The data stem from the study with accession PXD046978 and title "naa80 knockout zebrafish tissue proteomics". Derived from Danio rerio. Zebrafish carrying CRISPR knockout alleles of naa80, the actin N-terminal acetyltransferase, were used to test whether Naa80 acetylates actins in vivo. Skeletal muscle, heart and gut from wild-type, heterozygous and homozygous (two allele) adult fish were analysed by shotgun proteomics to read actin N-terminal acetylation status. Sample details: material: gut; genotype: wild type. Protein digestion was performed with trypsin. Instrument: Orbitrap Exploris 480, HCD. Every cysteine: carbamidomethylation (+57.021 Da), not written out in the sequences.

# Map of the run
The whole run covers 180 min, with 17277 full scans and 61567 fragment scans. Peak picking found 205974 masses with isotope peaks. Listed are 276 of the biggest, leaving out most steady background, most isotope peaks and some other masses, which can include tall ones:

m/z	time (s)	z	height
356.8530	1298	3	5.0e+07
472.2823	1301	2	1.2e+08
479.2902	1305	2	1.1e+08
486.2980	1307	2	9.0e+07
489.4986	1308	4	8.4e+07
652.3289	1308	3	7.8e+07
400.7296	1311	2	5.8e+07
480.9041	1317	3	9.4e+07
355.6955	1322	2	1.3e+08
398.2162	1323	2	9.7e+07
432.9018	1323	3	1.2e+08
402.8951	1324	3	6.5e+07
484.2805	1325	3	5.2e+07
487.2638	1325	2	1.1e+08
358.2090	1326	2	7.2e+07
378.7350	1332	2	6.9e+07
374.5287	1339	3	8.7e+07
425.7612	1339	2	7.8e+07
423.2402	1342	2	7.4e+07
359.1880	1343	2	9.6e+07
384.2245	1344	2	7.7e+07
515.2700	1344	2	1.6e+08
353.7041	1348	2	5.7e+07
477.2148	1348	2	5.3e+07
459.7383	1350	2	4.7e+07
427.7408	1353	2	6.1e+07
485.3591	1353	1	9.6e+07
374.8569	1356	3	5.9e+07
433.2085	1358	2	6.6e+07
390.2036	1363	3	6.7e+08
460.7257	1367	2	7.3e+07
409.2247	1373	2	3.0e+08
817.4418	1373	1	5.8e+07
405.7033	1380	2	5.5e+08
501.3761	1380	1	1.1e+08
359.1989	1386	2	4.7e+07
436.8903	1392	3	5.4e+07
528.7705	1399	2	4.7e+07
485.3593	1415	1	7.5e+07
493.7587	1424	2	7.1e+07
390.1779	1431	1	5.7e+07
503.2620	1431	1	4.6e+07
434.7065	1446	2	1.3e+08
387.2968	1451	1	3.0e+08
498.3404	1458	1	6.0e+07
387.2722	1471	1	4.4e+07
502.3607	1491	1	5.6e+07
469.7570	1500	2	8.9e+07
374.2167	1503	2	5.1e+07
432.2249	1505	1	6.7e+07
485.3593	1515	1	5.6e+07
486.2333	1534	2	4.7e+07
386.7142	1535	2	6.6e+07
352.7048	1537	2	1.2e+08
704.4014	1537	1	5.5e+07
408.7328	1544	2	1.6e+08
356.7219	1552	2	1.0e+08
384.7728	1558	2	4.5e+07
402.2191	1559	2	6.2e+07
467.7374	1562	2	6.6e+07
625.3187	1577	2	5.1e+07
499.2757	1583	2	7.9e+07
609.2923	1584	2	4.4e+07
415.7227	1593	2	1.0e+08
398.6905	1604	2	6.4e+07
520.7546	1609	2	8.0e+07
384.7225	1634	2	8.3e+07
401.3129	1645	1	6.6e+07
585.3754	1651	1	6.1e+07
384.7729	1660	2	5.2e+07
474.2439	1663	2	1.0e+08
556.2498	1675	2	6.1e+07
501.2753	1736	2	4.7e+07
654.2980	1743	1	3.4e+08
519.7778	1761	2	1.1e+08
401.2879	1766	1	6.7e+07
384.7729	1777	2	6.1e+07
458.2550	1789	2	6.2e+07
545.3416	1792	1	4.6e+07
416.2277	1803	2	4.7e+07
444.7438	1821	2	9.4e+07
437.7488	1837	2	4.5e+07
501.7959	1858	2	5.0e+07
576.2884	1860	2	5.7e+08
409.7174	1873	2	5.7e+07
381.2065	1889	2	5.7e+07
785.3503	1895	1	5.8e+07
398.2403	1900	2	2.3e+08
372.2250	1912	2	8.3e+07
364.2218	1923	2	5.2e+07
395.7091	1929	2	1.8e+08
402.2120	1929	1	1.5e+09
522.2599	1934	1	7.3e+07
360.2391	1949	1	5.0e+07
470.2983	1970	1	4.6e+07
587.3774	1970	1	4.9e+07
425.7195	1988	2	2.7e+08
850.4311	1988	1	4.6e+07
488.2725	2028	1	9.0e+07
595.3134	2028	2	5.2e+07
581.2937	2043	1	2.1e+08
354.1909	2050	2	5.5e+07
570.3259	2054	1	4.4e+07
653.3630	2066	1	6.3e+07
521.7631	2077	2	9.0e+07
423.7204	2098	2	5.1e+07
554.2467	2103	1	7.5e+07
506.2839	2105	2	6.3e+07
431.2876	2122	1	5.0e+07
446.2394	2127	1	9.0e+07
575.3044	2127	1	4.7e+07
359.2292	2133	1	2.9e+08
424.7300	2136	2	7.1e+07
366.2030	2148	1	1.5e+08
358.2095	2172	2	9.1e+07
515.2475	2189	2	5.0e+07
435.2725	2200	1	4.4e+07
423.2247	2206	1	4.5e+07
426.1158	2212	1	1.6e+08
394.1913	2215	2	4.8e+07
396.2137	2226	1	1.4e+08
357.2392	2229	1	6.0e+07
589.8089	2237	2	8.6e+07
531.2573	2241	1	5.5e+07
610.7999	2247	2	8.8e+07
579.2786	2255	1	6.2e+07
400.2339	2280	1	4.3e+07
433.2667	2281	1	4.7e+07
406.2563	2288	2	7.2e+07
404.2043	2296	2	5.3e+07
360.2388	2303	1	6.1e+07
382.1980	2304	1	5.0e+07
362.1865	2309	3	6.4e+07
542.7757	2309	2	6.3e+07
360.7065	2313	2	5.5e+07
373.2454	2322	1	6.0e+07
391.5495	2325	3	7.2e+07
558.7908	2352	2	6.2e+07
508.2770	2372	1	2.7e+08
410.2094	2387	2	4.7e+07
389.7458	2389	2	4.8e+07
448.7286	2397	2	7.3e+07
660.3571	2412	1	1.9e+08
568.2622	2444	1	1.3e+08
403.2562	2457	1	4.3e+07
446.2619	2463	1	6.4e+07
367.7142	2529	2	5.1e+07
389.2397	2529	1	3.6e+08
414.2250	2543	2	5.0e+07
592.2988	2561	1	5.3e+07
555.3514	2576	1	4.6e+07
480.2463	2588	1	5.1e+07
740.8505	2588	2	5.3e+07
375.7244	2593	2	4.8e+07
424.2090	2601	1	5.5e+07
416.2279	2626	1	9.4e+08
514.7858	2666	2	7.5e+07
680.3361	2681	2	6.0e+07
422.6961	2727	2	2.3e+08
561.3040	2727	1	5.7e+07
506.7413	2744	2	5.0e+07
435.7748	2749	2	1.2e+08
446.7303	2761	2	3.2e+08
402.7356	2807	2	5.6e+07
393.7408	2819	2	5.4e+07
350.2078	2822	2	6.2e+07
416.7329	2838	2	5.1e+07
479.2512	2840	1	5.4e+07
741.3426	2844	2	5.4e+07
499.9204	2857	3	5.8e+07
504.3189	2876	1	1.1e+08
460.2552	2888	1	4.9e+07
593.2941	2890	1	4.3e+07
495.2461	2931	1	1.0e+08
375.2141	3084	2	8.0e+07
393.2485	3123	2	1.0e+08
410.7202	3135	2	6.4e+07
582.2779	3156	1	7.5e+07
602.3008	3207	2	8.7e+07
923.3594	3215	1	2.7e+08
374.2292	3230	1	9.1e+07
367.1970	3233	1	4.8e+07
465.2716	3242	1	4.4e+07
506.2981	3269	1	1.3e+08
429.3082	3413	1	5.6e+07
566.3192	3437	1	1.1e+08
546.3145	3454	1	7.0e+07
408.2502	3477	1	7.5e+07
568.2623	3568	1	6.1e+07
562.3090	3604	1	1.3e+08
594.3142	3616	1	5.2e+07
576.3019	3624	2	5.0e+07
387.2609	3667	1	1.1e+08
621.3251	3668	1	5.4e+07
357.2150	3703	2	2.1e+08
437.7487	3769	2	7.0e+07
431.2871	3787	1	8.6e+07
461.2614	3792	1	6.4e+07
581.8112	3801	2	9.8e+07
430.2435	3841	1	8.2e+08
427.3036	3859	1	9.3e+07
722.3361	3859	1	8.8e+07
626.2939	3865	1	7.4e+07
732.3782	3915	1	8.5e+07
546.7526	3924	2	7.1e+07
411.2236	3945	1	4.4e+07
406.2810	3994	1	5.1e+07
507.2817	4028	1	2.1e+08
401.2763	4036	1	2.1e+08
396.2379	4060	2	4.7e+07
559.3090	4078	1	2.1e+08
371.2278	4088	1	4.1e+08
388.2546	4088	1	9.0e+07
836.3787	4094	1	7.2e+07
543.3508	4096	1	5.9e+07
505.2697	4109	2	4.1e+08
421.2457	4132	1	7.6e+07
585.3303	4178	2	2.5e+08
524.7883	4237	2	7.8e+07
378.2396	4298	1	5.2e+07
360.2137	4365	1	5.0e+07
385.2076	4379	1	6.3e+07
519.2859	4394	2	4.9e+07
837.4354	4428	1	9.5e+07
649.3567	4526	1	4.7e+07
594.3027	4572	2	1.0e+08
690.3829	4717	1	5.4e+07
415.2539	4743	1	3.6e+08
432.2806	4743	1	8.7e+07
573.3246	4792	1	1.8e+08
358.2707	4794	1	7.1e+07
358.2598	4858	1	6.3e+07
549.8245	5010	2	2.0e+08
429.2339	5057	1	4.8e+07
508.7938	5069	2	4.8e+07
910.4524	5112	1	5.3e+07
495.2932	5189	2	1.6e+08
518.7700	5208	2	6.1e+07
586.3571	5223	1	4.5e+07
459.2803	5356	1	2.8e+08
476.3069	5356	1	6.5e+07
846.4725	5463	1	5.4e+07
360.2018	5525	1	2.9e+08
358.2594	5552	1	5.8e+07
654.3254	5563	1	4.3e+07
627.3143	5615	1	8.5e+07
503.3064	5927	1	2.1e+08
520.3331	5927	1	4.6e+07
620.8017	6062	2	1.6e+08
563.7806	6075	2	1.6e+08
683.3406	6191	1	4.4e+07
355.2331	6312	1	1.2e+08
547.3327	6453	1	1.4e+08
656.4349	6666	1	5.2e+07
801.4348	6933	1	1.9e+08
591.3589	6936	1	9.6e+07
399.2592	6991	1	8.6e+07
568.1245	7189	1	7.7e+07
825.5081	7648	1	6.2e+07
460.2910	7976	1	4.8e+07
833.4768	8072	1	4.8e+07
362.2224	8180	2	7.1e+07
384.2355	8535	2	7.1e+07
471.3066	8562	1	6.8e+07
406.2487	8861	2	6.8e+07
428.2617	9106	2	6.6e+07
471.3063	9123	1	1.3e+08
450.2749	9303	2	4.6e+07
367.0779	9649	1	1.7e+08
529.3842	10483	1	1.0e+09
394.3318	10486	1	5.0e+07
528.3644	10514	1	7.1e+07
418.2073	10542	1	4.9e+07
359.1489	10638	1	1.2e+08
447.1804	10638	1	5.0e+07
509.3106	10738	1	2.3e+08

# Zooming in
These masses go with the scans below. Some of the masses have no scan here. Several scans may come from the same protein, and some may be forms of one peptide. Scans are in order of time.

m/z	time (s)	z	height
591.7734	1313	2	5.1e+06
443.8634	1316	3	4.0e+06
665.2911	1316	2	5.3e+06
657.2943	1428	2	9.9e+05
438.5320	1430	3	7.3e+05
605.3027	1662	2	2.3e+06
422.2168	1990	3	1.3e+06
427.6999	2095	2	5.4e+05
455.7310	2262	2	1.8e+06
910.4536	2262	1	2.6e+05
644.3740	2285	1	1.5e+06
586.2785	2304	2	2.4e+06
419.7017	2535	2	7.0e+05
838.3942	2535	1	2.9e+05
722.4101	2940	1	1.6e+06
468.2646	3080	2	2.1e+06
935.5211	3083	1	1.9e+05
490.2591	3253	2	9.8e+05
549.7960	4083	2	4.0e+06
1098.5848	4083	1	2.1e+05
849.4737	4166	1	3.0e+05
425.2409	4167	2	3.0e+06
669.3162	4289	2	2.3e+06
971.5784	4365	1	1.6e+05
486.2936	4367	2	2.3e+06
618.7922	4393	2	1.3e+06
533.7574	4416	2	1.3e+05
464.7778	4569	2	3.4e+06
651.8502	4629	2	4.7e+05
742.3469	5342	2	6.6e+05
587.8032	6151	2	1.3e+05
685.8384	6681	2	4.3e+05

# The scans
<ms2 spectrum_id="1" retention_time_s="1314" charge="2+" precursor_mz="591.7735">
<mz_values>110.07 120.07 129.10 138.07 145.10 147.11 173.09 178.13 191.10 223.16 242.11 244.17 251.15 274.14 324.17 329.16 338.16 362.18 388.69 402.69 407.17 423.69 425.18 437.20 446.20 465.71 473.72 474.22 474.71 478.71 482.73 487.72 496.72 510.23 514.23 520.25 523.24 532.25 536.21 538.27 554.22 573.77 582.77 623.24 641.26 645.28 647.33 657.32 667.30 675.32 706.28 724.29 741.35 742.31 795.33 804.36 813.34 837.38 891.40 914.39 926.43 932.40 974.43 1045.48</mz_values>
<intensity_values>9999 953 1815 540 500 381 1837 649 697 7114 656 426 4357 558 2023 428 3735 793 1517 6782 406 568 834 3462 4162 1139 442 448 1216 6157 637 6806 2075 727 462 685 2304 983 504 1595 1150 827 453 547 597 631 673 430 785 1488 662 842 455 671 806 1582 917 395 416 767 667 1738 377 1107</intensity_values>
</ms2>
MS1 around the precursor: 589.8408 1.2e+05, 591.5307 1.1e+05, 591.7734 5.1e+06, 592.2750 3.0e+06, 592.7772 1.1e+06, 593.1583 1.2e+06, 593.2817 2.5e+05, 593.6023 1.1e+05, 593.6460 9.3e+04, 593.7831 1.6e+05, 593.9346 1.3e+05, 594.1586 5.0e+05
Peaks accounted for: 120.07 y1 +T; 191.10 y2 +A; 645.28 y6; 932.40 y9 +EGT; 1045.48 y10 +I; 523.24 y10^2; 251.15 b2 +HI; 538.27 b5 +EGT; 675.32 b6 +H; 338.16 b6^2; 804.36 b7 +E; 402.69 b7^2; 891.40 b8 +S; 446.20 b8^2; 496.72 b9^2 +T; 532.25 b10^2 +A; 173.09 y2-18; 274.14 y3-18; 914.39 y9-18; 514.23 y10-18^2; 362.18 b3-18; 520.25 b5-18; 657.32 b6-18; 329.16 b6-18^2; 437.20 b8-18^2; 974.43 b9-18; 487.72 b9-18^2; 223.16 a2; 647.33 a6; 582.77 parent-18^2; 425.18 EGTH internal; 110.07 imm(H)
Candidates, best first:
1. HIEGTHESTAT (secure, 99%)
Source protein: Apolipoprotein Bb, tandem duplicate 1 isoform X1 (apobb.1, A0A8M2B7H0)

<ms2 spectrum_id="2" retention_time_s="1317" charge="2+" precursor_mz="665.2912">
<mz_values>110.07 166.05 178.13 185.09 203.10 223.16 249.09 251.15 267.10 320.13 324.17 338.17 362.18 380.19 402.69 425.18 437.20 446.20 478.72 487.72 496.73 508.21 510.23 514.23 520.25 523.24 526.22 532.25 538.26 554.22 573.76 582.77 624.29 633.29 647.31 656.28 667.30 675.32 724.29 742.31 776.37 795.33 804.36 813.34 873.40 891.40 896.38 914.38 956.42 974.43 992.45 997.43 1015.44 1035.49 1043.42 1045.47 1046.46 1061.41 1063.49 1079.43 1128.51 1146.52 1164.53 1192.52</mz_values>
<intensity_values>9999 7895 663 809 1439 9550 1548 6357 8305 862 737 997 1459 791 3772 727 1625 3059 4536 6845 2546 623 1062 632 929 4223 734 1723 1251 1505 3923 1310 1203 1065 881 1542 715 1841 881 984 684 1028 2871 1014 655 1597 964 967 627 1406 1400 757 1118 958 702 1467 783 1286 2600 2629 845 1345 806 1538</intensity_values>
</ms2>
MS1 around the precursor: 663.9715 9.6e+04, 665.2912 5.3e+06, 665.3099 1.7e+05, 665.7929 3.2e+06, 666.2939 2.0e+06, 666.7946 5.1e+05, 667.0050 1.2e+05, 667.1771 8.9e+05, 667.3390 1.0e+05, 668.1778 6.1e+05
Against scan 1, the neutral mass is about 147.04 Da heavier. Recurring here: scan 1's b6, b6^2, b7, b7^2, b8, b8^2, b9^2 and b10^2. Shifted by that mass: scan 1's y1 to 267.10 (y2 here), y9 to 1079.43 (y10 here), y10 to 1192.52 (y11 here).
Peaks accounted for: 166.05 y1 +M[+15.9949]; 267.10 y2 +T; 526.22 y5 +STA; 1079.43 y10; 1192.52 y11 +I; 251.15 b2 +HI; 380.19 b3 +E; 538.26 b5 +GT; 675.32 b6 +H; 338.17 b6^2; 804.36 b7 +E; 402.69 b7^2; 891.40 b8 +S; 446.20 b8^2; 992.45 b9 +T; 496.73 b9^2; 1063.49 b10 +A; 532.25 b10^2; 1164.53 b11 +T; 582.77 b11^2; 203.10 y2-64; 249.09 y2-18; 320.13 y3-18; 508.21 y5-18; 1061.41 y10-18; 362.18 b3-18; 520.25 b5-18; 873.40 b8-18; 437.20 b8-18^2; 974.43 b9-18; 487.72 b9-18^2; 1045.47 b10-18; 523.24 b10-18^2; 1146.52 b11-18; 573.76 b11-18^2; 223.16 a2; 776.37 a7; 1035.49 a10; 633.29 parent-64^2; 656.28 parent-18^2; 425.18 EGTH internal; 110.07 imm(H)
Candidates, best first:
1. HIEGTHESTATM[+15.9949] (secure, 99%)
Source protein: Apolipoprotein Bb, tandem duplicate 1 isoform X1 (apobb.1, A0A8M2B7H0)

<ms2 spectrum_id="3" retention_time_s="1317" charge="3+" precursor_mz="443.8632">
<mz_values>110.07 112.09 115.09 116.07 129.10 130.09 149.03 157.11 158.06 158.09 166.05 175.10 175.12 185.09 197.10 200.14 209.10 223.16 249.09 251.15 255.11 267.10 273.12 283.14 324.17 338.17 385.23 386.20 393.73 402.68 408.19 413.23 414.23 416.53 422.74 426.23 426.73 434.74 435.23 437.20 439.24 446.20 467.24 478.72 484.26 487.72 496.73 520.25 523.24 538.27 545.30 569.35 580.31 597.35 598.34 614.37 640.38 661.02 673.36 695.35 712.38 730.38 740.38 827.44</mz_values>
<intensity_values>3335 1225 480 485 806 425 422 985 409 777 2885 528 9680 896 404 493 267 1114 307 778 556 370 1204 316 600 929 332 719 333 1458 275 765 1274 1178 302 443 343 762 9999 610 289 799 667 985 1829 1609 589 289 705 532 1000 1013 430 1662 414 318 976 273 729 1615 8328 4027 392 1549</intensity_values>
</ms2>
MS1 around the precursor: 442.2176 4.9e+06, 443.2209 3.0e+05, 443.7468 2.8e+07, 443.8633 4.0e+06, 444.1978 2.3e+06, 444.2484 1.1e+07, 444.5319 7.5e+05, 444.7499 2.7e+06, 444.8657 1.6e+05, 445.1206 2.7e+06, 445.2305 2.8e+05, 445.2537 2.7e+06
Same neutral mass as scan 2, in a different charge state and at about the same time. Recurring here: that scan's b2, b5, b6^2, b7^2, b8^2, b9^2, y1 and y2.
Peaks accounted for: 166.05 y1 +M[+15.9949]; 267.10 y2 +T; 251.15 b2 +HI; 538.27 b5 +EGT; 338.17 b6^2 +H; 402.68 b7^2 +E; 446.20 b8^2 +S; 496.73 b9^2 +T; 249.09 y2-18; 520.25 b5-18; 437.20 b8-18^2; 487.72 b9-18^2; 523.24 b10-18^2; 223.16 a2; 110.07 imm(H)
Candidates, best first:
1. HIEGTHESTATM[+15.9949] (secure, 99%)
Source protein: Apolipoprotein Bb, tandem duplicate 1 isoform X1 (apobb.1, A0A8M2B7H0)

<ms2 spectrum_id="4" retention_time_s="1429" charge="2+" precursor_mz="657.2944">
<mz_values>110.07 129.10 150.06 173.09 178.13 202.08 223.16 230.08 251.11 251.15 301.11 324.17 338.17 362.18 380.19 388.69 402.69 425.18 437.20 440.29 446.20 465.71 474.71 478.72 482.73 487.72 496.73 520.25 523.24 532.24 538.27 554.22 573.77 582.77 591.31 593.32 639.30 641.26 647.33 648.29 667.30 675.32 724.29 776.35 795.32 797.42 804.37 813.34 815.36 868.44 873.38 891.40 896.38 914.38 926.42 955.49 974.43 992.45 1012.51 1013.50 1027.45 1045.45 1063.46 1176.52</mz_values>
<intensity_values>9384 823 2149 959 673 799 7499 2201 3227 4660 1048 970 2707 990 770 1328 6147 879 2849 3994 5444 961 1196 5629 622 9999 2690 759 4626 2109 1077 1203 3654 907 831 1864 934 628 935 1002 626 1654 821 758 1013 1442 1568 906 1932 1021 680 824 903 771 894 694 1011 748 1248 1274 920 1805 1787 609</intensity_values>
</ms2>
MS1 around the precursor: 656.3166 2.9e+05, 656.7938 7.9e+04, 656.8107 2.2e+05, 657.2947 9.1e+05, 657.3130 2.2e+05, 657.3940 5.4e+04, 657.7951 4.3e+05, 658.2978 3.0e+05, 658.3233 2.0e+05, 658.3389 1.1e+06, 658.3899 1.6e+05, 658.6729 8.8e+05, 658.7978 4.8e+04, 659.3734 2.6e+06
Against scan 3, this peptide measures about 15.99 Da lighter. Recurring here: that scan's b2, b5, b6^2, b7^2, b8^2 and b9^2. Shifted by that mass: that scan's y1 to 150.06, y2 to 251.11.
Peaks accounted for: 150.06 y1 +M; 251.11 y2 +T; 1176.52 y11; 251.15 b2 +HI; 380.19 b3 +E; 538.27 b5 +GT; 675.32 b6 +H; 338.17 b6^2; 804.37 b7 +E; 402.69 b7^2; 891.40 b8 +S; 446.20 b8^2; 992.45 b9 +T; 496.73 b9^2; 532.24 b10^2 +A; 582.77 b11^2 +T; 362.18 b3-18; 520.25 b5-18; 873.38 b8-18; 437.20 b8-18^2; 974.43 b9-18; 487.72 b9-18^2; 523.24 b10-18^2; 573.77 b11-18^2; 223.16 a2; 647.33 a6; 648.29 parent-18^2; 173.09 TA internal; 425.18 EGTH internal; 110.07 imm(H)
Candidates, best first:
1. HIEGTHESTATM (secure, 99%)
Source protein: Apolipoprotein Bb, tandem duplicate 1 isoform X1 (apobb.1, A0A8M2B7H0)

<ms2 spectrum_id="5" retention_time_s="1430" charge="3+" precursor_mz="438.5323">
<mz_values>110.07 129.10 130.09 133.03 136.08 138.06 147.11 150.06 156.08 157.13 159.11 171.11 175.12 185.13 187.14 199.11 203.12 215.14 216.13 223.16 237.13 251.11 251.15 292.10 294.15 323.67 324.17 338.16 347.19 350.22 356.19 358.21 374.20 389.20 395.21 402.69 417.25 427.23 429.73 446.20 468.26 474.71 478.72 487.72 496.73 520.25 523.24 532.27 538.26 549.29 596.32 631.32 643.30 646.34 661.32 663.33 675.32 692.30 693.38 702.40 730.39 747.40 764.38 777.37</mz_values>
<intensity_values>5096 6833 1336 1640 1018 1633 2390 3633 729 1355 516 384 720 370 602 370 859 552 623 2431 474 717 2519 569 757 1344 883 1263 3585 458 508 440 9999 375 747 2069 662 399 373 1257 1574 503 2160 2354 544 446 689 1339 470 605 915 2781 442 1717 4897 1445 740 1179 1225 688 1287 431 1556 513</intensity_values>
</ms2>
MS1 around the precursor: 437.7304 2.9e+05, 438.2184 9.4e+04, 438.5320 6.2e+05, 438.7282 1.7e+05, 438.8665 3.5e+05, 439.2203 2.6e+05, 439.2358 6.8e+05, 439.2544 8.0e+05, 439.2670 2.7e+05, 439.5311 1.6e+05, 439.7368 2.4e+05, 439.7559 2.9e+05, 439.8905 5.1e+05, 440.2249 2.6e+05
Same neutral mass as scan 4, at another charge and at about the same time. The peaks in common include scan 4's b5, b6, b6^2, b7^2, b8^2, b9^2, y1 and y2.
Peaks accounted for: 150.06 y1 +M; 251.11 y2 +T; 251.15 b2 +HI; 538.26 b5 +EGT; 675.32 b6 +H; 338.16 b6^2; 402.69 b7^2 +E; 446.20 b8^2 +S; 496.73 b9^2 +T; 520.25 b5-18; 487.72 b9-18^2; 523.24 b10-18^2; 223.16 a2; 110.07 imm(H)
Candidates, best first:
1. HIEGTHESTATM (secure, 99%)
Source protein: Apolipoprotein Bb, tandem duplicate 1 isoform X1 (apobb.1, A0A8M2B7H0)

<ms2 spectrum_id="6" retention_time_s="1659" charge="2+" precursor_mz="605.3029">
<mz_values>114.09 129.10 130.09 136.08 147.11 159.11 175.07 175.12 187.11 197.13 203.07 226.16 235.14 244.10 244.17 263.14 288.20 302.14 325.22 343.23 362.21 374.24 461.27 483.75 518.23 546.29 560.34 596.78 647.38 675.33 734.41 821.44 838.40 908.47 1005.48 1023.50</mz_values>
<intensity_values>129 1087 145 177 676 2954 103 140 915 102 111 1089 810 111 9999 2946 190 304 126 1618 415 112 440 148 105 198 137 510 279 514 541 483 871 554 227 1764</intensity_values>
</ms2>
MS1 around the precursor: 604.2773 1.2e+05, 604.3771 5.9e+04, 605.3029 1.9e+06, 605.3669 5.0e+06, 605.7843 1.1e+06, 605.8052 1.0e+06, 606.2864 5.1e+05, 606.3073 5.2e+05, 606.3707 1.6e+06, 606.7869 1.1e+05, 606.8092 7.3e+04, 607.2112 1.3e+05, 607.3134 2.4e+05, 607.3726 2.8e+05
Peaks accounted for: 147.11 y1 +K; 374.24 y3 +NI; 461.27 y4 +S; 560.34 y5 +V; 647.38 y6 +S; 734.41 y7 +S; 821.44 y8 +S; 908.47 y9 +S; 1023.50 y10 +D; 187.11 b2 +SV; 302.14 b3 +D; 129.10 y1-18; 130.09 y1-17; 1005.48 y10-18; 159.11 a2
Candidates, best first:
1. SVDSSSSVSNIK (secure, 99%)
Source protein: Apolipoprotein Bb, tandem duplicate 1 isoform X1 (apobb.1, A0A8M2B7H0)

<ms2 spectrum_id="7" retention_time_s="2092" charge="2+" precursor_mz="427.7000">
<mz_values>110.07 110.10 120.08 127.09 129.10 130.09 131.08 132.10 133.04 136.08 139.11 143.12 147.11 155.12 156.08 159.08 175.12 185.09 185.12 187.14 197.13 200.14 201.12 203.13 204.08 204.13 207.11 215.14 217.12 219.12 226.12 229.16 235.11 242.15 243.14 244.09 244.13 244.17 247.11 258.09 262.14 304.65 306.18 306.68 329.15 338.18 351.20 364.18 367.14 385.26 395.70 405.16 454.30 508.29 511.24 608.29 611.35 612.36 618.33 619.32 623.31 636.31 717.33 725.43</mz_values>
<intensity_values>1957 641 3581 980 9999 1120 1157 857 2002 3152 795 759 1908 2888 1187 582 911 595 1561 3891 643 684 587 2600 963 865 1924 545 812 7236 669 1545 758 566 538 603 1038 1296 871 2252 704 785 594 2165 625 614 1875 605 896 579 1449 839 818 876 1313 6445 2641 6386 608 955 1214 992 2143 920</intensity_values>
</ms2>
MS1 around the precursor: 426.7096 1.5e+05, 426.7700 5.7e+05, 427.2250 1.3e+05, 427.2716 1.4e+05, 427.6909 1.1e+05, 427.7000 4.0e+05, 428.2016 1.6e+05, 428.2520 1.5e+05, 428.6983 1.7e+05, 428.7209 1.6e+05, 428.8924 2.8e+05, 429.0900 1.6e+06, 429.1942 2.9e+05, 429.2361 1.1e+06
Peaks accounted for: 147.11 y1 +K; 204.13 y2 +G; 351.20 y3 +F; 511.24 y4 +C; 608.29 y5 +P; 304.65 y5^2; 247.11 b2 +M[+15.9949]V; 129.10 y1-18; 130.09 y1-17; 219.12 a2; 395.70 parent-64^2; 405.16 PCF internal; 120.08 imm(F); 133.04 imm(C(cam))
Candidates, best first:
1. M[+15.9949]VPCFGK (secure, 99%)
Source protein: Apolipoprotein Bb, tandem duplicate 1 isoform X1 (apobb.1, A0A8M2B7H0)

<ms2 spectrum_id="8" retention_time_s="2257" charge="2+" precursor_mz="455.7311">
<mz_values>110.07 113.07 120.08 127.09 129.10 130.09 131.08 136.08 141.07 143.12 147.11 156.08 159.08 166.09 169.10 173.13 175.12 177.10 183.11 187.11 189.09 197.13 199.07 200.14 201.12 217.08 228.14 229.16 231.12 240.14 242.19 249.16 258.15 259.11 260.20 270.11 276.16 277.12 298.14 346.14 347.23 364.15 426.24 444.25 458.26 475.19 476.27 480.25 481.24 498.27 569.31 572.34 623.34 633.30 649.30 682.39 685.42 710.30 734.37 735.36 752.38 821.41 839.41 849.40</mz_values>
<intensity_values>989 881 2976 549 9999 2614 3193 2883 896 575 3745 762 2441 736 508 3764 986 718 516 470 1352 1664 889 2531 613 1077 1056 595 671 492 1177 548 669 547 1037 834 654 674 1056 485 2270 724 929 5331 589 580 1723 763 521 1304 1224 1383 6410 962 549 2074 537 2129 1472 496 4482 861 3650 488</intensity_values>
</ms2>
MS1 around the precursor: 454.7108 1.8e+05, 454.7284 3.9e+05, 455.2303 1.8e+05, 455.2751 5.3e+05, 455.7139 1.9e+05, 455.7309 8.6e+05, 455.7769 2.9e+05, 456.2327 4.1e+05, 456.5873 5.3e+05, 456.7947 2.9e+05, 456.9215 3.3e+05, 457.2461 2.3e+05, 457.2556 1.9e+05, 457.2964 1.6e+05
Peaks accounted for: 147.11 y1 +K; 260.20 y2 +L; 476.27 y4 +ES; 623.34 y5 +F; 752.38 y6 +E; 839.41 y7 +S; 159.08 b2 +AS; 129.10 y1-18; 130.09 y1-17; 242.19 y2-18; 458.26 y4-18; 734.37 y6-18; 735.36 y6-17; 821.41 y7-18; 141.07 b2-18; 270.11 b3-18; 131.08 a2; 346.14 SEF-18 internal; 364.15 SEF internal; 120.08 imm(F)
Candidates, best first:
1. ASEFESLK (secure, 99%)
Source protein: Apolipoprotein Bb, tandem duplicate 1 isoform X1 (apobb.1, A0A8M2B7H0)

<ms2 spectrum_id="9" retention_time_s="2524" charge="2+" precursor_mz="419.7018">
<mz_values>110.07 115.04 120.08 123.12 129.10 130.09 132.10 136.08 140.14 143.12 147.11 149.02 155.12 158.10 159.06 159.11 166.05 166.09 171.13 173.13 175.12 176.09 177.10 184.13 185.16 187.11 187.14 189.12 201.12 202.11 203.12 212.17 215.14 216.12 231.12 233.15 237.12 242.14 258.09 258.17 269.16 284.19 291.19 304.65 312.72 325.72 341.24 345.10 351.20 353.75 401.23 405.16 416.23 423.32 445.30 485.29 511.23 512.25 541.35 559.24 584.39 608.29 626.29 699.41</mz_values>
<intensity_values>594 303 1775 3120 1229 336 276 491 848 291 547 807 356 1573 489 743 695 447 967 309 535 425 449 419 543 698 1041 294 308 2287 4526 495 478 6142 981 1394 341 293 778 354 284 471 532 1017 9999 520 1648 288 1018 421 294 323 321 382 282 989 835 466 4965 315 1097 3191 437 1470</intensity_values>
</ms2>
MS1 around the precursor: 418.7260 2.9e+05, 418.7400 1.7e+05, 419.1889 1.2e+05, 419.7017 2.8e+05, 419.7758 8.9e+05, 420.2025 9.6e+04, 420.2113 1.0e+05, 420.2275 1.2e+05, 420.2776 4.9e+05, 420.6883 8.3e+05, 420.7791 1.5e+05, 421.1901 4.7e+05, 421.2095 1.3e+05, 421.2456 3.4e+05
Compared with scan 7, this peptide measures about 16.00 Da lighter. Shared peaks include that scan's y1, y3, y4, y5 and y5^2. Shifted by that mass: that scan's b2 to 231.12.
Peaks accounted for: 147.11 y1 +K; 351.20 y3 +FG; 511.23 y4 +C; 608.29 y5 +P; 304.65 y5^2; 231.12 b2 +MV; 129.10 y1-18; 130.09 y1-17; 187.11 y2-17; 203.12 a2; 405.16 PCF internal; 120.08 imm(F)
Candidates, best first:
1. MVPCFGK (probable, 95%)
Source protein: Apolipoprotein Bb, tandem duplicate 1 isoform X1 (apobb.1, A0A8M2B7H0)

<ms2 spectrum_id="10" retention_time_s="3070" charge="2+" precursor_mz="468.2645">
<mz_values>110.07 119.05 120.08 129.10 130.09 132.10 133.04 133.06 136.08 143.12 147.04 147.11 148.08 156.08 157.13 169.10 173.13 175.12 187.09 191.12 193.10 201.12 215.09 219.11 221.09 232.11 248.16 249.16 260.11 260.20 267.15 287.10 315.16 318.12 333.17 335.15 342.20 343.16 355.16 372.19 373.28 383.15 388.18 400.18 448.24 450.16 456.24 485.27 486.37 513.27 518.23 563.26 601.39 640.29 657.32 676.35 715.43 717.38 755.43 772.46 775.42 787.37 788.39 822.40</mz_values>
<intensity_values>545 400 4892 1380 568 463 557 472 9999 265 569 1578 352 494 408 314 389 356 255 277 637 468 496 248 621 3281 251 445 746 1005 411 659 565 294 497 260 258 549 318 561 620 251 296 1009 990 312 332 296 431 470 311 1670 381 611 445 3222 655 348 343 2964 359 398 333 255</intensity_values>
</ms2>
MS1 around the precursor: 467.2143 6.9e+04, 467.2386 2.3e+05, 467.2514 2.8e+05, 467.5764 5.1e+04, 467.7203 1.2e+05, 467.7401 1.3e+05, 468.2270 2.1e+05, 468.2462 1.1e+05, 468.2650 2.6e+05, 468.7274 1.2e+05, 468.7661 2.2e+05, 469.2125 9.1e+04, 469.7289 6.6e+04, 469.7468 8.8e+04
Peaks accounted for: 147.11 y1 +K; 260.20 y2 +L; 373.28 y3 +I; 486.37 y4 +I; 601.39 y5 +D; 715.43 y6 +N; 772.46 y7 +G; 221.09 b2 +YG; 450.16 b4 +ND; 129.10 y1-18; 130.09 y1-17; 755.43 y7-17; 193.10 a2; 287.10 GND internal; 343.16 NDI internal; 400.18 GNDI internal; 456.24 NDII internal; 136.08 imm(Y)
Candidates, best first:
1. YGNDIILK (secure, 99%)
Source protein: Apolipoprotein Bb, tandem duplicate 1 isoform X1 (apobb.1, A0A8M2B7H0)

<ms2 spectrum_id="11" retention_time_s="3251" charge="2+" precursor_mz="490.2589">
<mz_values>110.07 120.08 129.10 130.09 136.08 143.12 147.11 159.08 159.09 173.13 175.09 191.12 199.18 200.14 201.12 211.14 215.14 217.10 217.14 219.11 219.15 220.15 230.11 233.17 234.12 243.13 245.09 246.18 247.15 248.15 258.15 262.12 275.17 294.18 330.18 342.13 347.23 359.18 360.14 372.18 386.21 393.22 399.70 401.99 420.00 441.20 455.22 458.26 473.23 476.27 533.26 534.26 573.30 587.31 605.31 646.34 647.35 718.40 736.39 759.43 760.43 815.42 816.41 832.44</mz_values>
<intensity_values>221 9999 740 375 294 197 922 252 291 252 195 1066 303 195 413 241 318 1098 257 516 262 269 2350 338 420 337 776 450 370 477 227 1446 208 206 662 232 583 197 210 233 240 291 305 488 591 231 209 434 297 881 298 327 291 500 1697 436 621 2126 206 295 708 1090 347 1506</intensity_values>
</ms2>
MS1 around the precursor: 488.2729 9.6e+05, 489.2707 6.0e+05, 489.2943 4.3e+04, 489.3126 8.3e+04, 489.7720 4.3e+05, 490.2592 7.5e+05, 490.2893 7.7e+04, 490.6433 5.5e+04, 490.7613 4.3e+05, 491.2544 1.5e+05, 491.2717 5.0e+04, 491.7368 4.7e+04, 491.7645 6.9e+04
Peaks accounted for: 147.11 y1 +K; 246.18 y2 +V; 347.23 y3 +T; 476.27 y4 +E; 605.31 y5 +E; 718.40 y6 +I; 832.44 y7 +N; 262.12 b2 +FN; 129.10 y1-18; 130.09 y1-17; 458.26 y4-18; 587.31 y5-18; 815.42 y7-17; 245.09 b2-17; 234.12 a2; 173.13 TV-28 internal; 201.12 TV internal; 215.14 IE-28 internal; 243.13 IE internal; 342.13 EET-18 internal; 360.14 EET internal; 372.18 IEE internal; 120.08 imm(F)
Candidates, best first:
1. FNIEETVK (secure, 99%)
Source protein: Apolipoprotein Bb, tandem duplicate 1 isoform X1 (apobb.1, A0A8M2B7H0)

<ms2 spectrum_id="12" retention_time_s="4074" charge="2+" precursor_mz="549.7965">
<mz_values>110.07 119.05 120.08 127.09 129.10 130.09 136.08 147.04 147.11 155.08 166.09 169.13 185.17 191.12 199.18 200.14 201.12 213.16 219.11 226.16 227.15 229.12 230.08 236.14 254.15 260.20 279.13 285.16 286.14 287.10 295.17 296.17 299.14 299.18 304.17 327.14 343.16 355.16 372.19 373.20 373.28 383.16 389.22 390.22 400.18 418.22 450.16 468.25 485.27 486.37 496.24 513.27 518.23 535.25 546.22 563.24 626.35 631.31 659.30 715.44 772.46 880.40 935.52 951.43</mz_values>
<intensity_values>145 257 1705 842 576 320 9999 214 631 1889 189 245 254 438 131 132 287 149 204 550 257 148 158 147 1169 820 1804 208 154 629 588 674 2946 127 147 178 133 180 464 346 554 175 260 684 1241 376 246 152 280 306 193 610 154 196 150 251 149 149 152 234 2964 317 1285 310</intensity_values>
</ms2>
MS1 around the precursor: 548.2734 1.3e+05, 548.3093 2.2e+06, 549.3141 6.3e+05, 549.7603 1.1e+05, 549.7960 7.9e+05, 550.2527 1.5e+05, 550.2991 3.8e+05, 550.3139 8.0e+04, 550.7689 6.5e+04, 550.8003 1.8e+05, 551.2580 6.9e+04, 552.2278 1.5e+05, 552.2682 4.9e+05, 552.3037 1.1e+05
Against scan 10, the neutral mass is about 163.06 Da heavier. Shared peaks include scan 10's y1, y2, y3, y4, y6 and y7.
Peaks accounted for: 147.11 y1 +K; 260.20 y2 +L; 373.28 y3 +I; 486.37 y4 +I; 715.44 y6 +ND; 772.46 y7 +G; 935.52 y8 +Y; 327.14 b2 +YY; 129.10 y1-18; 130.09 y1-17; 299.14 a2; 201.12 DI-28 internal; 229.12 DI internal; 230.08 ND internal; 287.10 GND internal; 343.16 NDI internal; 400.18 GNDI internal; 450.16 YGND internal; 136.08 imm(Y)
Candidates, best first:
1. YYGNDIILK (secure, 99%)
Source protein: Apolipoprotein Bb, tandem duplicate 1 isoform X1 (apobb.1, A0A8M2B7H0)

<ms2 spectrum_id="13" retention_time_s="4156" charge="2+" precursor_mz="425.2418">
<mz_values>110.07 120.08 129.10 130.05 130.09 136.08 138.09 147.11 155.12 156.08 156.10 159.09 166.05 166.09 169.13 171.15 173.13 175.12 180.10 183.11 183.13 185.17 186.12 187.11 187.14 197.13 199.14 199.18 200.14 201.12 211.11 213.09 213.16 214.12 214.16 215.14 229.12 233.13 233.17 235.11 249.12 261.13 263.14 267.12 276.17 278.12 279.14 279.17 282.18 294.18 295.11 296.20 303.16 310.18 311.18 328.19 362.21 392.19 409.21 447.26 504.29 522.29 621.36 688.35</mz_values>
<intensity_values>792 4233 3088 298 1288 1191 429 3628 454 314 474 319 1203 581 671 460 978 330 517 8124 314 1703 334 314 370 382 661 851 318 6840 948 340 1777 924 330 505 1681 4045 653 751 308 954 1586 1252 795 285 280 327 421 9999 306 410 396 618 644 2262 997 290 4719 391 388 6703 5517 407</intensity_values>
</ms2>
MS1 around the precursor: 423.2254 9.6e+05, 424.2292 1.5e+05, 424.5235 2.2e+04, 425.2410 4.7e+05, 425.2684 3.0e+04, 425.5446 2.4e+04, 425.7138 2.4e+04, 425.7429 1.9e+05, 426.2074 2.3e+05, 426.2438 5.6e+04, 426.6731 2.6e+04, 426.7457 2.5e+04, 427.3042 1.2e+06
Peaks accounted for: 147.11 y1 +K; 294.18 y2 +F; 409.21 y3 +D; 522.29 y4 +L; 621.36 y5 +V; 311.18 y5^2; 229.12 b2 +EV; 328.19 b3 +V; 129.10 y1-18; 130.09 y1-17; 276.17 y2-18; 392.19 y3-17; 504.29 y4-18; 211.11 b2-18; 310.18 b3-18; 201.12 a2; 171.15 VV-28 internal; 185.17 VL-28 internal; 199.14 VV internal; 213.16 VL internal; 120.08 imm(F)
Candidates, best first:
1. EVVLDFK (secure, 99%)
Source protein: Apolipoprotein Bb, tandem duplicate 1 isoform X1 (apobb.1, A0A8M2B7H0)

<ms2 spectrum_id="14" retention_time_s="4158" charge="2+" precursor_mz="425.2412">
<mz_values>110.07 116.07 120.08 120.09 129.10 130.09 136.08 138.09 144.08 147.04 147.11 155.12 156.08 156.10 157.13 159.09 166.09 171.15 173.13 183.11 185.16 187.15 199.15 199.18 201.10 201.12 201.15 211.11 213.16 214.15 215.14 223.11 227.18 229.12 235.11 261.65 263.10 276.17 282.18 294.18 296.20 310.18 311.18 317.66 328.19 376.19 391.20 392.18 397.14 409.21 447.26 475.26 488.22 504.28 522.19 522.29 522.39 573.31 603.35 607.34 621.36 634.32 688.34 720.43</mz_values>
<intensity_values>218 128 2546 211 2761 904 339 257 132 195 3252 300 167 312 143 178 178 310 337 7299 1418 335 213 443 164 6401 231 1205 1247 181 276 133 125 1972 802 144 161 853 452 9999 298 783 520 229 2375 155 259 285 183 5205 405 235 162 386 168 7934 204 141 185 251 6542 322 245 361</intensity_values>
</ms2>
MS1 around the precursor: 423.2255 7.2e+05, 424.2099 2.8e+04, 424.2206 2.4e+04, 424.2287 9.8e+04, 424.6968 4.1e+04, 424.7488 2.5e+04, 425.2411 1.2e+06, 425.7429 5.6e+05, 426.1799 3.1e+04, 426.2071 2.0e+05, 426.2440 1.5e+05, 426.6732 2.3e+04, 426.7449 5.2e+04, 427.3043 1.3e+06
Same precursor as scan 13 and at about the same time. Recurring here: scan 13's b2, b3, y1, y2, y3, y4, y5 and y5^2.
Peaks accounted for: 147.11 y1 +K; 294.18 y2 +F; 409.21 y3 +D; 522.29 y4 +L; 261.65 y4^2; 621.36 y5 +V; 311.18 y5^2; 720.43 y6 +V; 229.12 b2 +EV; 328.19 b3 +V; 129.10 y1-18; 130.09 y1-17; 276.17 y2-18; 391.20 y3-18; 392.18 y3-17; 504.28 y4-18; 603.35 y5-18; 211.11 b2-18; 310.18 b3-18; 201.12 a2; 171.15 VV-28 internal; 185.16 VL-28 internal; 199.15 VV internal; 213.16 VL internal; 235.11 DF-28 internal; 263.10 DF internal; 376.19 LDF internal; 475.26 VLDF internal; 120.08 imm(F)
Candidates, best first:
1. EVVLDFK (secure, 99%)
Source protein: Apolipoprotein Bb, tandem duplicate 1 isoform X1 (apobb.1, A0A8M2B7H0)

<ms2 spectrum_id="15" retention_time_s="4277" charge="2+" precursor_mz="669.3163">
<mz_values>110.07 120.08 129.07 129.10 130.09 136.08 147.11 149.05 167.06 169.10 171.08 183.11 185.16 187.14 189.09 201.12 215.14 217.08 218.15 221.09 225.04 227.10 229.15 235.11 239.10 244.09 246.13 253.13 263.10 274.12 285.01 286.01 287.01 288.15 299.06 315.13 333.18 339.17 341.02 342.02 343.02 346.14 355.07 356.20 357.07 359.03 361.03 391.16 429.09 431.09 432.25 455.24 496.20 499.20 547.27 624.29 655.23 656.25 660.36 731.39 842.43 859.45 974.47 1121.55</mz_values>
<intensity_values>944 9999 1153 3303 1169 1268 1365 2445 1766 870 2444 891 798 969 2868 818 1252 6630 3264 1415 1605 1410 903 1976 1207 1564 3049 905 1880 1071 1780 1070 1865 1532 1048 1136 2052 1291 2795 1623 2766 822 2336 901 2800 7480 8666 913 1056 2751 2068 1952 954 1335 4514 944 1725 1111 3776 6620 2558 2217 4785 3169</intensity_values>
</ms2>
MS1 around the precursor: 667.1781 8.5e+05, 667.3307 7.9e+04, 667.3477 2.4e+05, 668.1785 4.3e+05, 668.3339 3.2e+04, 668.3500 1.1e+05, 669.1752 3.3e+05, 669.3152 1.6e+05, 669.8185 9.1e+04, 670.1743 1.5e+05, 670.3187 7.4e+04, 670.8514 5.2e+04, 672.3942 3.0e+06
Peaks accounted for: 147.11 y1 +K; 218.15 y2 +A; 333.18 y3 +D; 432.25 y4 +V; 547.27 y5 +D; 660.36 y6 +I; 731.39 y7 +A; 859.45 y8 +Q; 974.47 y9 +D; 1121.55 y10 +F; 217.08 b2 +TD; 129.10 y1-18; 130.09 y1-17; 201.12 y2-17; 842.43 y8-17; 346.14 b3-18; 189.09 a2; 235.11 DF-28 internal; 244.09 DQ internal; 263.10 DF internal; 315.13 DQA internal; 391.16 FDQ internal; 120.08 imm(F)
Candidates, best first:
1. TDFDQAIDVDAK (secure, 99%)
Source protein: Apolipoprotein Bb, tandem duplicate 1 isoform X1 (apobb.1, A0A8M2B7H0)

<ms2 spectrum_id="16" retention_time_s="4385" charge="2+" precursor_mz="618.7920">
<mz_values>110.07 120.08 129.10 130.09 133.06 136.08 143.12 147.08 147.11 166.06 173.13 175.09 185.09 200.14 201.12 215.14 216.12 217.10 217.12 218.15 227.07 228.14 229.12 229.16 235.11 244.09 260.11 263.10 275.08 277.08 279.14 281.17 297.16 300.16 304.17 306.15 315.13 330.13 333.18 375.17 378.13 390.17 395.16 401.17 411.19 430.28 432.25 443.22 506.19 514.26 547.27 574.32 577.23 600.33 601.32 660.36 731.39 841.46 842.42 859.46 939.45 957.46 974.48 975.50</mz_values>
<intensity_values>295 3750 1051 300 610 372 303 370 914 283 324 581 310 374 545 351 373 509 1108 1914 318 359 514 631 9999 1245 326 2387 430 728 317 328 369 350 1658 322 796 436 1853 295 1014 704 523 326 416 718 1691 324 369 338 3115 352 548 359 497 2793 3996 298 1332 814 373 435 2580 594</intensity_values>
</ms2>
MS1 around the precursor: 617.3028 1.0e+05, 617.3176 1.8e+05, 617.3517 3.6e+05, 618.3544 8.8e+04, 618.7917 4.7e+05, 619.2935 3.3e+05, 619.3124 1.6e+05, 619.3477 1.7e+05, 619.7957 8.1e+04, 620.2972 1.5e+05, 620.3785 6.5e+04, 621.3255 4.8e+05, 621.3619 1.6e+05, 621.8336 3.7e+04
Against scan 15, this peptide measures about 101.05 Da lighter. Recurring here: that scan's y2, y3, y4, y5, y6, y7, y8 and y9.
Peaks accounted for: 147.11 y1 +K; 218.15 y2 +A; 333.18 y3 +D; 432.25 y4 +V; 547.27 y5 +D; 660.36 y6 +I; 731.39 y7 +A; 859.46 y8 +Q; 974.48 y9 +D; 263.10 b2 +DF; 378.13 b3 +D; 506.19 b4 +Q; 577.23 b5 +A; 129.10 y1-18; 130.09 y1-17; 200.14 y2-18; 201.12 y2-17; 842.42 y8-17; 957.46 y9-17; 235.11 a2; 229.12 ID internal; 244.09 DQ internal; 300.16 AID internal; 315.13 DQA internal; 330.13 DVD internal; 401.17 DVDA internal; 120.08 imm(F)
Candidates, best first:
1. DFDQAIDVDAK (secure, 99%)
Source protein: Apolipoprotein Bb, tandem duplicate 1 isoform X1 (apobb.1, A0A8M2B7H0)

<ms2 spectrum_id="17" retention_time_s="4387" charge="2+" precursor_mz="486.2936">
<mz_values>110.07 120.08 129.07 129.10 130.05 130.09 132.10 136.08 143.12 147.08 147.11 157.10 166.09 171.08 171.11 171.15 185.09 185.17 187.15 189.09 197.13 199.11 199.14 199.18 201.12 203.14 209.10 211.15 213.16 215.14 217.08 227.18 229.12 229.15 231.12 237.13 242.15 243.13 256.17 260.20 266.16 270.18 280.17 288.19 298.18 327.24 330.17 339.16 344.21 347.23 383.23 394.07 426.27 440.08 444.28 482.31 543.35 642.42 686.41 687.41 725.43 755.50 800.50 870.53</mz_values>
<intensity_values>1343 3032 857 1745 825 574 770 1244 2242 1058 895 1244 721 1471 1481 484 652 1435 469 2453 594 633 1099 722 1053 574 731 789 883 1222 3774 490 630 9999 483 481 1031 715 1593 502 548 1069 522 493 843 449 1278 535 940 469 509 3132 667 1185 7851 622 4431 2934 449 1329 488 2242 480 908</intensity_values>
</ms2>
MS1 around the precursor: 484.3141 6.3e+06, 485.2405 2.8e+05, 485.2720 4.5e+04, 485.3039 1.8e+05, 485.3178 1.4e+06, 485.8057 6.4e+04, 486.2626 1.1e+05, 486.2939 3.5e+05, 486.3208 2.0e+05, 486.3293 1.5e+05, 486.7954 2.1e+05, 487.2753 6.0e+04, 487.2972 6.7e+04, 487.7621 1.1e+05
Peaks accounted for: 147.11 y1 +K; 260.20 y2 +I; 347.23 y3 +S; 444.28 y4 +P; 543.35 y5 +V; 642.42 y6 +V; 755.50 y7 +L; 870.53 y8 +D; 217.08 b2 +TD; 330.17 b3 +L; 129.10 y1-18; 130.09 y1-17; 426.27 y4-18; 189.09 a2; 280.17 PSI-18 internal; 298.18 PSI internal; 383.23 VVPS internal
Candidates, best first:
1. TDLVVPSIK (secure, 99%)
Source protein: Apolipoprotein Bb, tandem duplicate 1 isoform X1 (apobb.1, A0A8M2B7H0)

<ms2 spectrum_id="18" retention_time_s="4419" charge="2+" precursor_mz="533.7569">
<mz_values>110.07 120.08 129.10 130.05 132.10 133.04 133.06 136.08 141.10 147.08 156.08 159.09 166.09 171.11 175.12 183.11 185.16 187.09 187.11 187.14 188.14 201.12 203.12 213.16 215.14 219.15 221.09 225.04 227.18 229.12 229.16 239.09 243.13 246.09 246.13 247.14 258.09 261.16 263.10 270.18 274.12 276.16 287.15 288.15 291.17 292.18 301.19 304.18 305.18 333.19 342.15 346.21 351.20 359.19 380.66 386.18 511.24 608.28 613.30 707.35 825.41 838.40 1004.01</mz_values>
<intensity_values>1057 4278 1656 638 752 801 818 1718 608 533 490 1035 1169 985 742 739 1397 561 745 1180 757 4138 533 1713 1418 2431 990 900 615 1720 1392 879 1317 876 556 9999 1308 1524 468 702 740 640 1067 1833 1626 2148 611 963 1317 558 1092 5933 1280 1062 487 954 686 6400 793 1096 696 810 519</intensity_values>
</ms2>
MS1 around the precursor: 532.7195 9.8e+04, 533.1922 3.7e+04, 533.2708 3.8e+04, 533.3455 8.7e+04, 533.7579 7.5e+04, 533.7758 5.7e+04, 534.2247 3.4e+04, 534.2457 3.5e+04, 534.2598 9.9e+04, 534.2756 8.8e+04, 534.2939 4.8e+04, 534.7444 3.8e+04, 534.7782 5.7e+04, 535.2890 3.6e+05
Compared with scan 9, the neutral mass is about 228.11 Da heavier. Recurring here: that scan's y3, y4 and y5.
Peaks accounted for: 351.20 y3 +FGK; 511.24 y4 +C; 608.28 y5 +P; 707.35 y6 +V; 838.40 y7 +M; 229.12 b2 +EV; 129.10 y1-18; 187.11 y2-17; 333.19 y3-18; 342.15 b3-18; 201.12 a2; 120.08 imm(F); 133.04 imm(C(cam))
Candidates, best first:
1. EVMVPCFGK (secure, 99%)
Source protein: Apolipoprotein Bb, tandem duplicate 1 isoform X1 (apobb.1, A0A8M2B7H0)

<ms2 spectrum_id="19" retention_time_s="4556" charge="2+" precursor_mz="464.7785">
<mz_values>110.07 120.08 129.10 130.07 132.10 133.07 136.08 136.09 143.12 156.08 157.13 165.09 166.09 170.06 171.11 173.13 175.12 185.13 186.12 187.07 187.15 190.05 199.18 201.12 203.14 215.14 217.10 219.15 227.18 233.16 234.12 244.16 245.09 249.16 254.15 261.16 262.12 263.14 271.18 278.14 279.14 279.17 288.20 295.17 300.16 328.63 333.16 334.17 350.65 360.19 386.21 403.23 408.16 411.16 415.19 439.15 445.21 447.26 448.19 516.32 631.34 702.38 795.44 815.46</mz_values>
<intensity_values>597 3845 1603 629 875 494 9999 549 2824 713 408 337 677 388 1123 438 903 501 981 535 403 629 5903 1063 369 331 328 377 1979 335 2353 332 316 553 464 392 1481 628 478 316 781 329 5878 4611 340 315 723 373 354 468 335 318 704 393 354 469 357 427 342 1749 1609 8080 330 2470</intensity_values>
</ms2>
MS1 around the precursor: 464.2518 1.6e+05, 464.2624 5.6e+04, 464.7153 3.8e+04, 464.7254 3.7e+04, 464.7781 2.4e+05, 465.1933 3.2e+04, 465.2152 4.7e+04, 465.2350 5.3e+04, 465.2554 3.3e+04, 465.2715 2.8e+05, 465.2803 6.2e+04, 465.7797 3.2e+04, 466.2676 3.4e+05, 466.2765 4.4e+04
Peaks accounted for: 175.12 y1 +R; 288.20 y2 +I; 403.23 y3 +D; 516.32 y4 +I; 631.34 y5 +D; 702.38 y6 +A; 815.46 y7 +L; 227.18 b2 +IL; 271.18 y2-17; 386.21 y3-17; 199.18 a2; 300.16 LAD internal; 415.19 ADID internal
Candidates, best first:
1. ILADIDIR (secure, 99%)
Source protein: Apolipoprotein Bb, tandem duplicate 1 isoform X1 (apobb.1, A0A8M2B7H0)

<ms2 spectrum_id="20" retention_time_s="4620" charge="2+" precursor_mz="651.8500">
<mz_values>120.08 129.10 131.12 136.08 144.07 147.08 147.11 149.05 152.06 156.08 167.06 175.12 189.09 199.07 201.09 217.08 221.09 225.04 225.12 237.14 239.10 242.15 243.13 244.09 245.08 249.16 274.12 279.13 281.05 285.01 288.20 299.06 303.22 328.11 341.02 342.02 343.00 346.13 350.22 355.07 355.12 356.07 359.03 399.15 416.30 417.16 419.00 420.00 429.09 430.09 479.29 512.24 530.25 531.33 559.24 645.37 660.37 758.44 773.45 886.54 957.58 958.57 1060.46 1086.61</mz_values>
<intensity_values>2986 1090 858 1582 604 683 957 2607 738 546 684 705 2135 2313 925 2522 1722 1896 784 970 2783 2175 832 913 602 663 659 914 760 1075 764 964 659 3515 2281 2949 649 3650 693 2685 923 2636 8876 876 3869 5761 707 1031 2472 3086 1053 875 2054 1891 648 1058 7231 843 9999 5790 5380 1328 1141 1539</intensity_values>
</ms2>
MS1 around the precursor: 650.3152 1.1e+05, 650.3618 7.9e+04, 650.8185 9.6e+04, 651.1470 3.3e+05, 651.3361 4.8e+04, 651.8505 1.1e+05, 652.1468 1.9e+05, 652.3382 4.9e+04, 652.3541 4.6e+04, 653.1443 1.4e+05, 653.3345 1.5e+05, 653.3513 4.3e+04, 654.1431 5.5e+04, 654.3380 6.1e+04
Peaks accounted for: 147.11 y1 +K; 303.22 y2 +R; 416.30 y3 +L; 531.33 y4 +D; 660.37 y5 +E; 773.45 y6 +I; 886.54 y7 +L; 957.58 y8 +A; 479.29 y8^2; 1086.61 y9 +E; 217.08 b2 +DT; 346.13 b3 +E; 417.16 b4 +A; 530.25 b5 +L; 129.10 y1-18; 199.07 b2-18; 328.11 b3-18; 399.15 b4-18; 512.24 b5-18; 189.09 a2; 201.09 EA internal; 225.12 IE-18 internal; 243.13 IE internal
Candidates, best first:
1. DTEALIEDLRK (secure, 99%)
Source protein: Apolipoprotein Bb, tandem duplicate 1 isoform X1 (apobb.1, A0A8M2B7H0)

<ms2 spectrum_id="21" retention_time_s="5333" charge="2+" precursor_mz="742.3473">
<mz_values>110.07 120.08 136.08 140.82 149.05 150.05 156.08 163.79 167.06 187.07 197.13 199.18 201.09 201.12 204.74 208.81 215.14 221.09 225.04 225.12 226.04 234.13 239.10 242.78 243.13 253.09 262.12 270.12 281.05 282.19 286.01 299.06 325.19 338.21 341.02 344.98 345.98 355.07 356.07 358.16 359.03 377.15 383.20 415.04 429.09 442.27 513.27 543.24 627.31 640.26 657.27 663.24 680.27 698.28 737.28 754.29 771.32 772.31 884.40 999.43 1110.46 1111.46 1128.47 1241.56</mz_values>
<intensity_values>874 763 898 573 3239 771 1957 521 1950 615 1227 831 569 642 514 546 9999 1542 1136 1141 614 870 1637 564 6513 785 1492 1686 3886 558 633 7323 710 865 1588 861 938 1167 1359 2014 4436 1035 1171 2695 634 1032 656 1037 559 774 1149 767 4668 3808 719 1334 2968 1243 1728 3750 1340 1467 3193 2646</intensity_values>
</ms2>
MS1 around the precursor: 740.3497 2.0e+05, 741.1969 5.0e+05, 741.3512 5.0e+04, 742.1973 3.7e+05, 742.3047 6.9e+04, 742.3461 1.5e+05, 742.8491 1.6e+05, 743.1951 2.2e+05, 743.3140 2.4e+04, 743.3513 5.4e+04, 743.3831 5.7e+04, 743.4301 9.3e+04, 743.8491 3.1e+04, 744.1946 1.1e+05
Peaks accounted for: 156.08 y1 +H; 270.12 y2 +N; 383.20 y3 +L; 657.27 y5 +NC; 771.32 y6 +N; 884.40 y7 +L; 999.43 y8 +D; 1128.47 y9 +E; 1241.56 y10 +I; 243.13 b2 +EI; 253.09 y2-17; 640.26 y5-17; 754.29 y6-17; 1110.46 y9-18; 225.12 b2-18; 338.21 b3-18; 215.14 a2; 358.16 IED internal; 110.07 imm(H); 1111.46 y9-18+i
Candidates, best first:
1. EIIEDLNNCLNH (secure, 99%)
Source protein: Apolipoprotein Bb, tandem duplicate 1 isoform X1 (apobb.1, A0A8M2B7H0)

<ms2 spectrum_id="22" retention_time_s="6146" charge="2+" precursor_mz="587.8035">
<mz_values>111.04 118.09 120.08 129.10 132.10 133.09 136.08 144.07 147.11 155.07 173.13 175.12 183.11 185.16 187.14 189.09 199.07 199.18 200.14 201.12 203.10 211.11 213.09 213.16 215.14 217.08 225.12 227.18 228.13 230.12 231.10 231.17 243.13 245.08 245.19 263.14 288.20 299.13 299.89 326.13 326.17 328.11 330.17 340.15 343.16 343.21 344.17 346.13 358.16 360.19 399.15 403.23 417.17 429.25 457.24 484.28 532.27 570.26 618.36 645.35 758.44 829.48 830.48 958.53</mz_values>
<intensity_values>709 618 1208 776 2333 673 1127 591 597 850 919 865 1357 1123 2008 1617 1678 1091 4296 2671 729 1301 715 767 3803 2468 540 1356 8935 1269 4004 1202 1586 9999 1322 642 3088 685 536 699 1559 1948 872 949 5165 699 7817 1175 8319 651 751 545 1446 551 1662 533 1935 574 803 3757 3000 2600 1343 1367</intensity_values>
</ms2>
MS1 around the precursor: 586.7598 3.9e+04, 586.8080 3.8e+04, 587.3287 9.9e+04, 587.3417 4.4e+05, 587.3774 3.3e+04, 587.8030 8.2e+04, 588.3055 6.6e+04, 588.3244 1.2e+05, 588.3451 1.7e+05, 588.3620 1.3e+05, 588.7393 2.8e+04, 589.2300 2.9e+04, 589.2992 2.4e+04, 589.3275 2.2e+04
Against scan 20, this peptide measures about 128.09 Da lighter. Recurring here: scan 20's b2, b3 and b4. Moved by the same mass: scan 20's y2 to 175.12 (y1 here), y3 to 288.20 (y2 here), y4 to 403.23 (y3 here), y5 to 532.27 (y4 here), y6 to 645.35 (y5 here).
Peaks accounted for: 175.12 y1 +R; 288.20 y2 +L; 403.23 y3 +D; 532.27 y4 +E; 645.35 y5 +I; 758.44 y6 +L; 829.48 y7 +A; 958.53 y8 +E; 217.08 b2 +DT; 346.13 b3 +E; 417.17 b4 +A; 199.07 b2-18; 328.11 b3-18; 399.15 b4-18; 189.09 a2; 340.15 IED-18 internal; 358.16 IED internal
Candidates, best first:
1. DTEALIEDLR (secure, 99%)
Source protein: Apolipoprotein Bb, tandem duplicate 1 isoform X1 (apobb.1, A0A8M2B7H0)

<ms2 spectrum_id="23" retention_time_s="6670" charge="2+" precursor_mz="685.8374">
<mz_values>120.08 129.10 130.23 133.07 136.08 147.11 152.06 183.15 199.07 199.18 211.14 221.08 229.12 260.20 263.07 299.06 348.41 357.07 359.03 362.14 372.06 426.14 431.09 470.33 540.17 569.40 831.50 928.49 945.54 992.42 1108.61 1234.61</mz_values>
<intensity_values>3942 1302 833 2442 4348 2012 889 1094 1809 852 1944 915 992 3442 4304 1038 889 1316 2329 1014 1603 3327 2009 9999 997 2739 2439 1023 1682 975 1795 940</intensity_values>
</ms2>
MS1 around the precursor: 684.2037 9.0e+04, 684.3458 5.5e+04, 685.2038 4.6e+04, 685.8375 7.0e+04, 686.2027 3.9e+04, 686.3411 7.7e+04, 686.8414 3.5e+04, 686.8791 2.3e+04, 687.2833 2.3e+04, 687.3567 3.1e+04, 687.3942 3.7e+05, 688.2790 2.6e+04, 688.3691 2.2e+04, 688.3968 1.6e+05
Peaks accounted for: 147.11 y1 +K; 260.20 y2 +I; 470.33 y4 +PI; 569.40 y5 +V; 831.50 y7 +FD; 945.54 y8 +N; 1108.61 y9 +Y; 263.07 b2 +M[+15.9949]D; 426.14 b3 +Y; 540.17 b4 +N; 129.10 y1-18; 199.07 b2-64; 362.14 b3-64; 183.15 PI-28 internal; 211.14 PI internal; 120.08 imm(F); 136.08 imm(Y)
Candidates, best first:
1. M[+15.9949]DYNFDVPIIK (secure, 99%)
Source protein: Apolipoprotein Bb, tandem duplicate 1 isoform X1 (apobb.1, A0A8M2B7H0)

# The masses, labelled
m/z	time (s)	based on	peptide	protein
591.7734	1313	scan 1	HIEGTHESTAT	apobb.1
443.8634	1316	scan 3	HIEGTHESTATM[+15.9949]	apobb.1
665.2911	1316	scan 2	HIEGTHESTATM[+15.9949]	apobb.1
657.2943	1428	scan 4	HIEGTHESTATM	apobb.1
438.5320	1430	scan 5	HIEGTHESTATM	apobb.1
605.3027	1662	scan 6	SVDSSSSVSNIK	apobb.1
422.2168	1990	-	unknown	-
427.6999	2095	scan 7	M[+15.9949]VPCFGK	apobb.1
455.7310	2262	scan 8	ASEFESLK	apobb.1
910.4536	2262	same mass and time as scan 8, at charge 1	ASEFESLK	apobb.1
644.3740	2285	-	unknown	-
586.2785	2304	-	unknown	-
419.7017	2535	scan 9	MVPCFGK	apobb.1
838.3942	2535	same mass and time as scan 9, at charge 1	MVPCFGK	apobb.1
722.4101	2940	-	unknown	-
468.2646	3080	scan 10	YGNDIILK	apobb.1
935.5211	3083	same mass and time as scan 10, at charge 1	YGNDIILK	apobb.1
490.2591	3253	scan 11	FNIEETVK	apobb.1
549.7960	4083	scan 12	YYGNDIILK	apobb.1
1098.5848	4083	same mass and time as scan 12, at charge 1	YYGNDIILK	apobb.1
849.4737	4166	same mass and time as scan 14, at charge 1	EVVLDFK	apobb.1
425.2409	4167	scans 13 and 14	EVVLDFK	apobb.1
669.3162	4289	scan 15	TDFDQAIDVDAK	apobb.1
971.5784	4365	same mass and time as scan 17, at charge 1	TDLVVPSIK	apobb.1
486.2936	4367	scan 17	TDLVVPSIK	apobb.1
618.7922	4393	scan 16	DFDQAIDVDAK	apobb.1
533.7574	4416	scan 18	EVMVPCFGK	apobb.1
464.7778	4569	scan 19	ILADIDIR	apobb.1
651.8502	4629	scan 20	DTEALIEDLRK	apobb.1
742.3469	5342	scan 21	EIIEDLNNCLNH	apobb.1
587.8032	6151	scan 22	DTEALIEDLR	apobb.1
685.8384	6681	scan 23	M[+15.9949]DYNFDVPIIK	apobb.1

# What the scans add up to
- Scans 1, 2, 3, 4, 5, 6, 7, 8, 9, 10, 11, 12, 13, 14, 15, 16, 17, 18, 19, 20, 21, 22 and 23: 18 peptides of Apolipoprotein Bb, tandem duplicate 1 isoform X1 (apobb.1, A0A8M2B7H0). These scans cover residues 2214-2221, 2252-2263, 2348-2366, 2437-2445, 2562-2570, 2716-2724, 2771-2782, 2855-2861, 2975-2986, 3028-3035, 3062-3073 and 3119-3129 of its 3739 residues.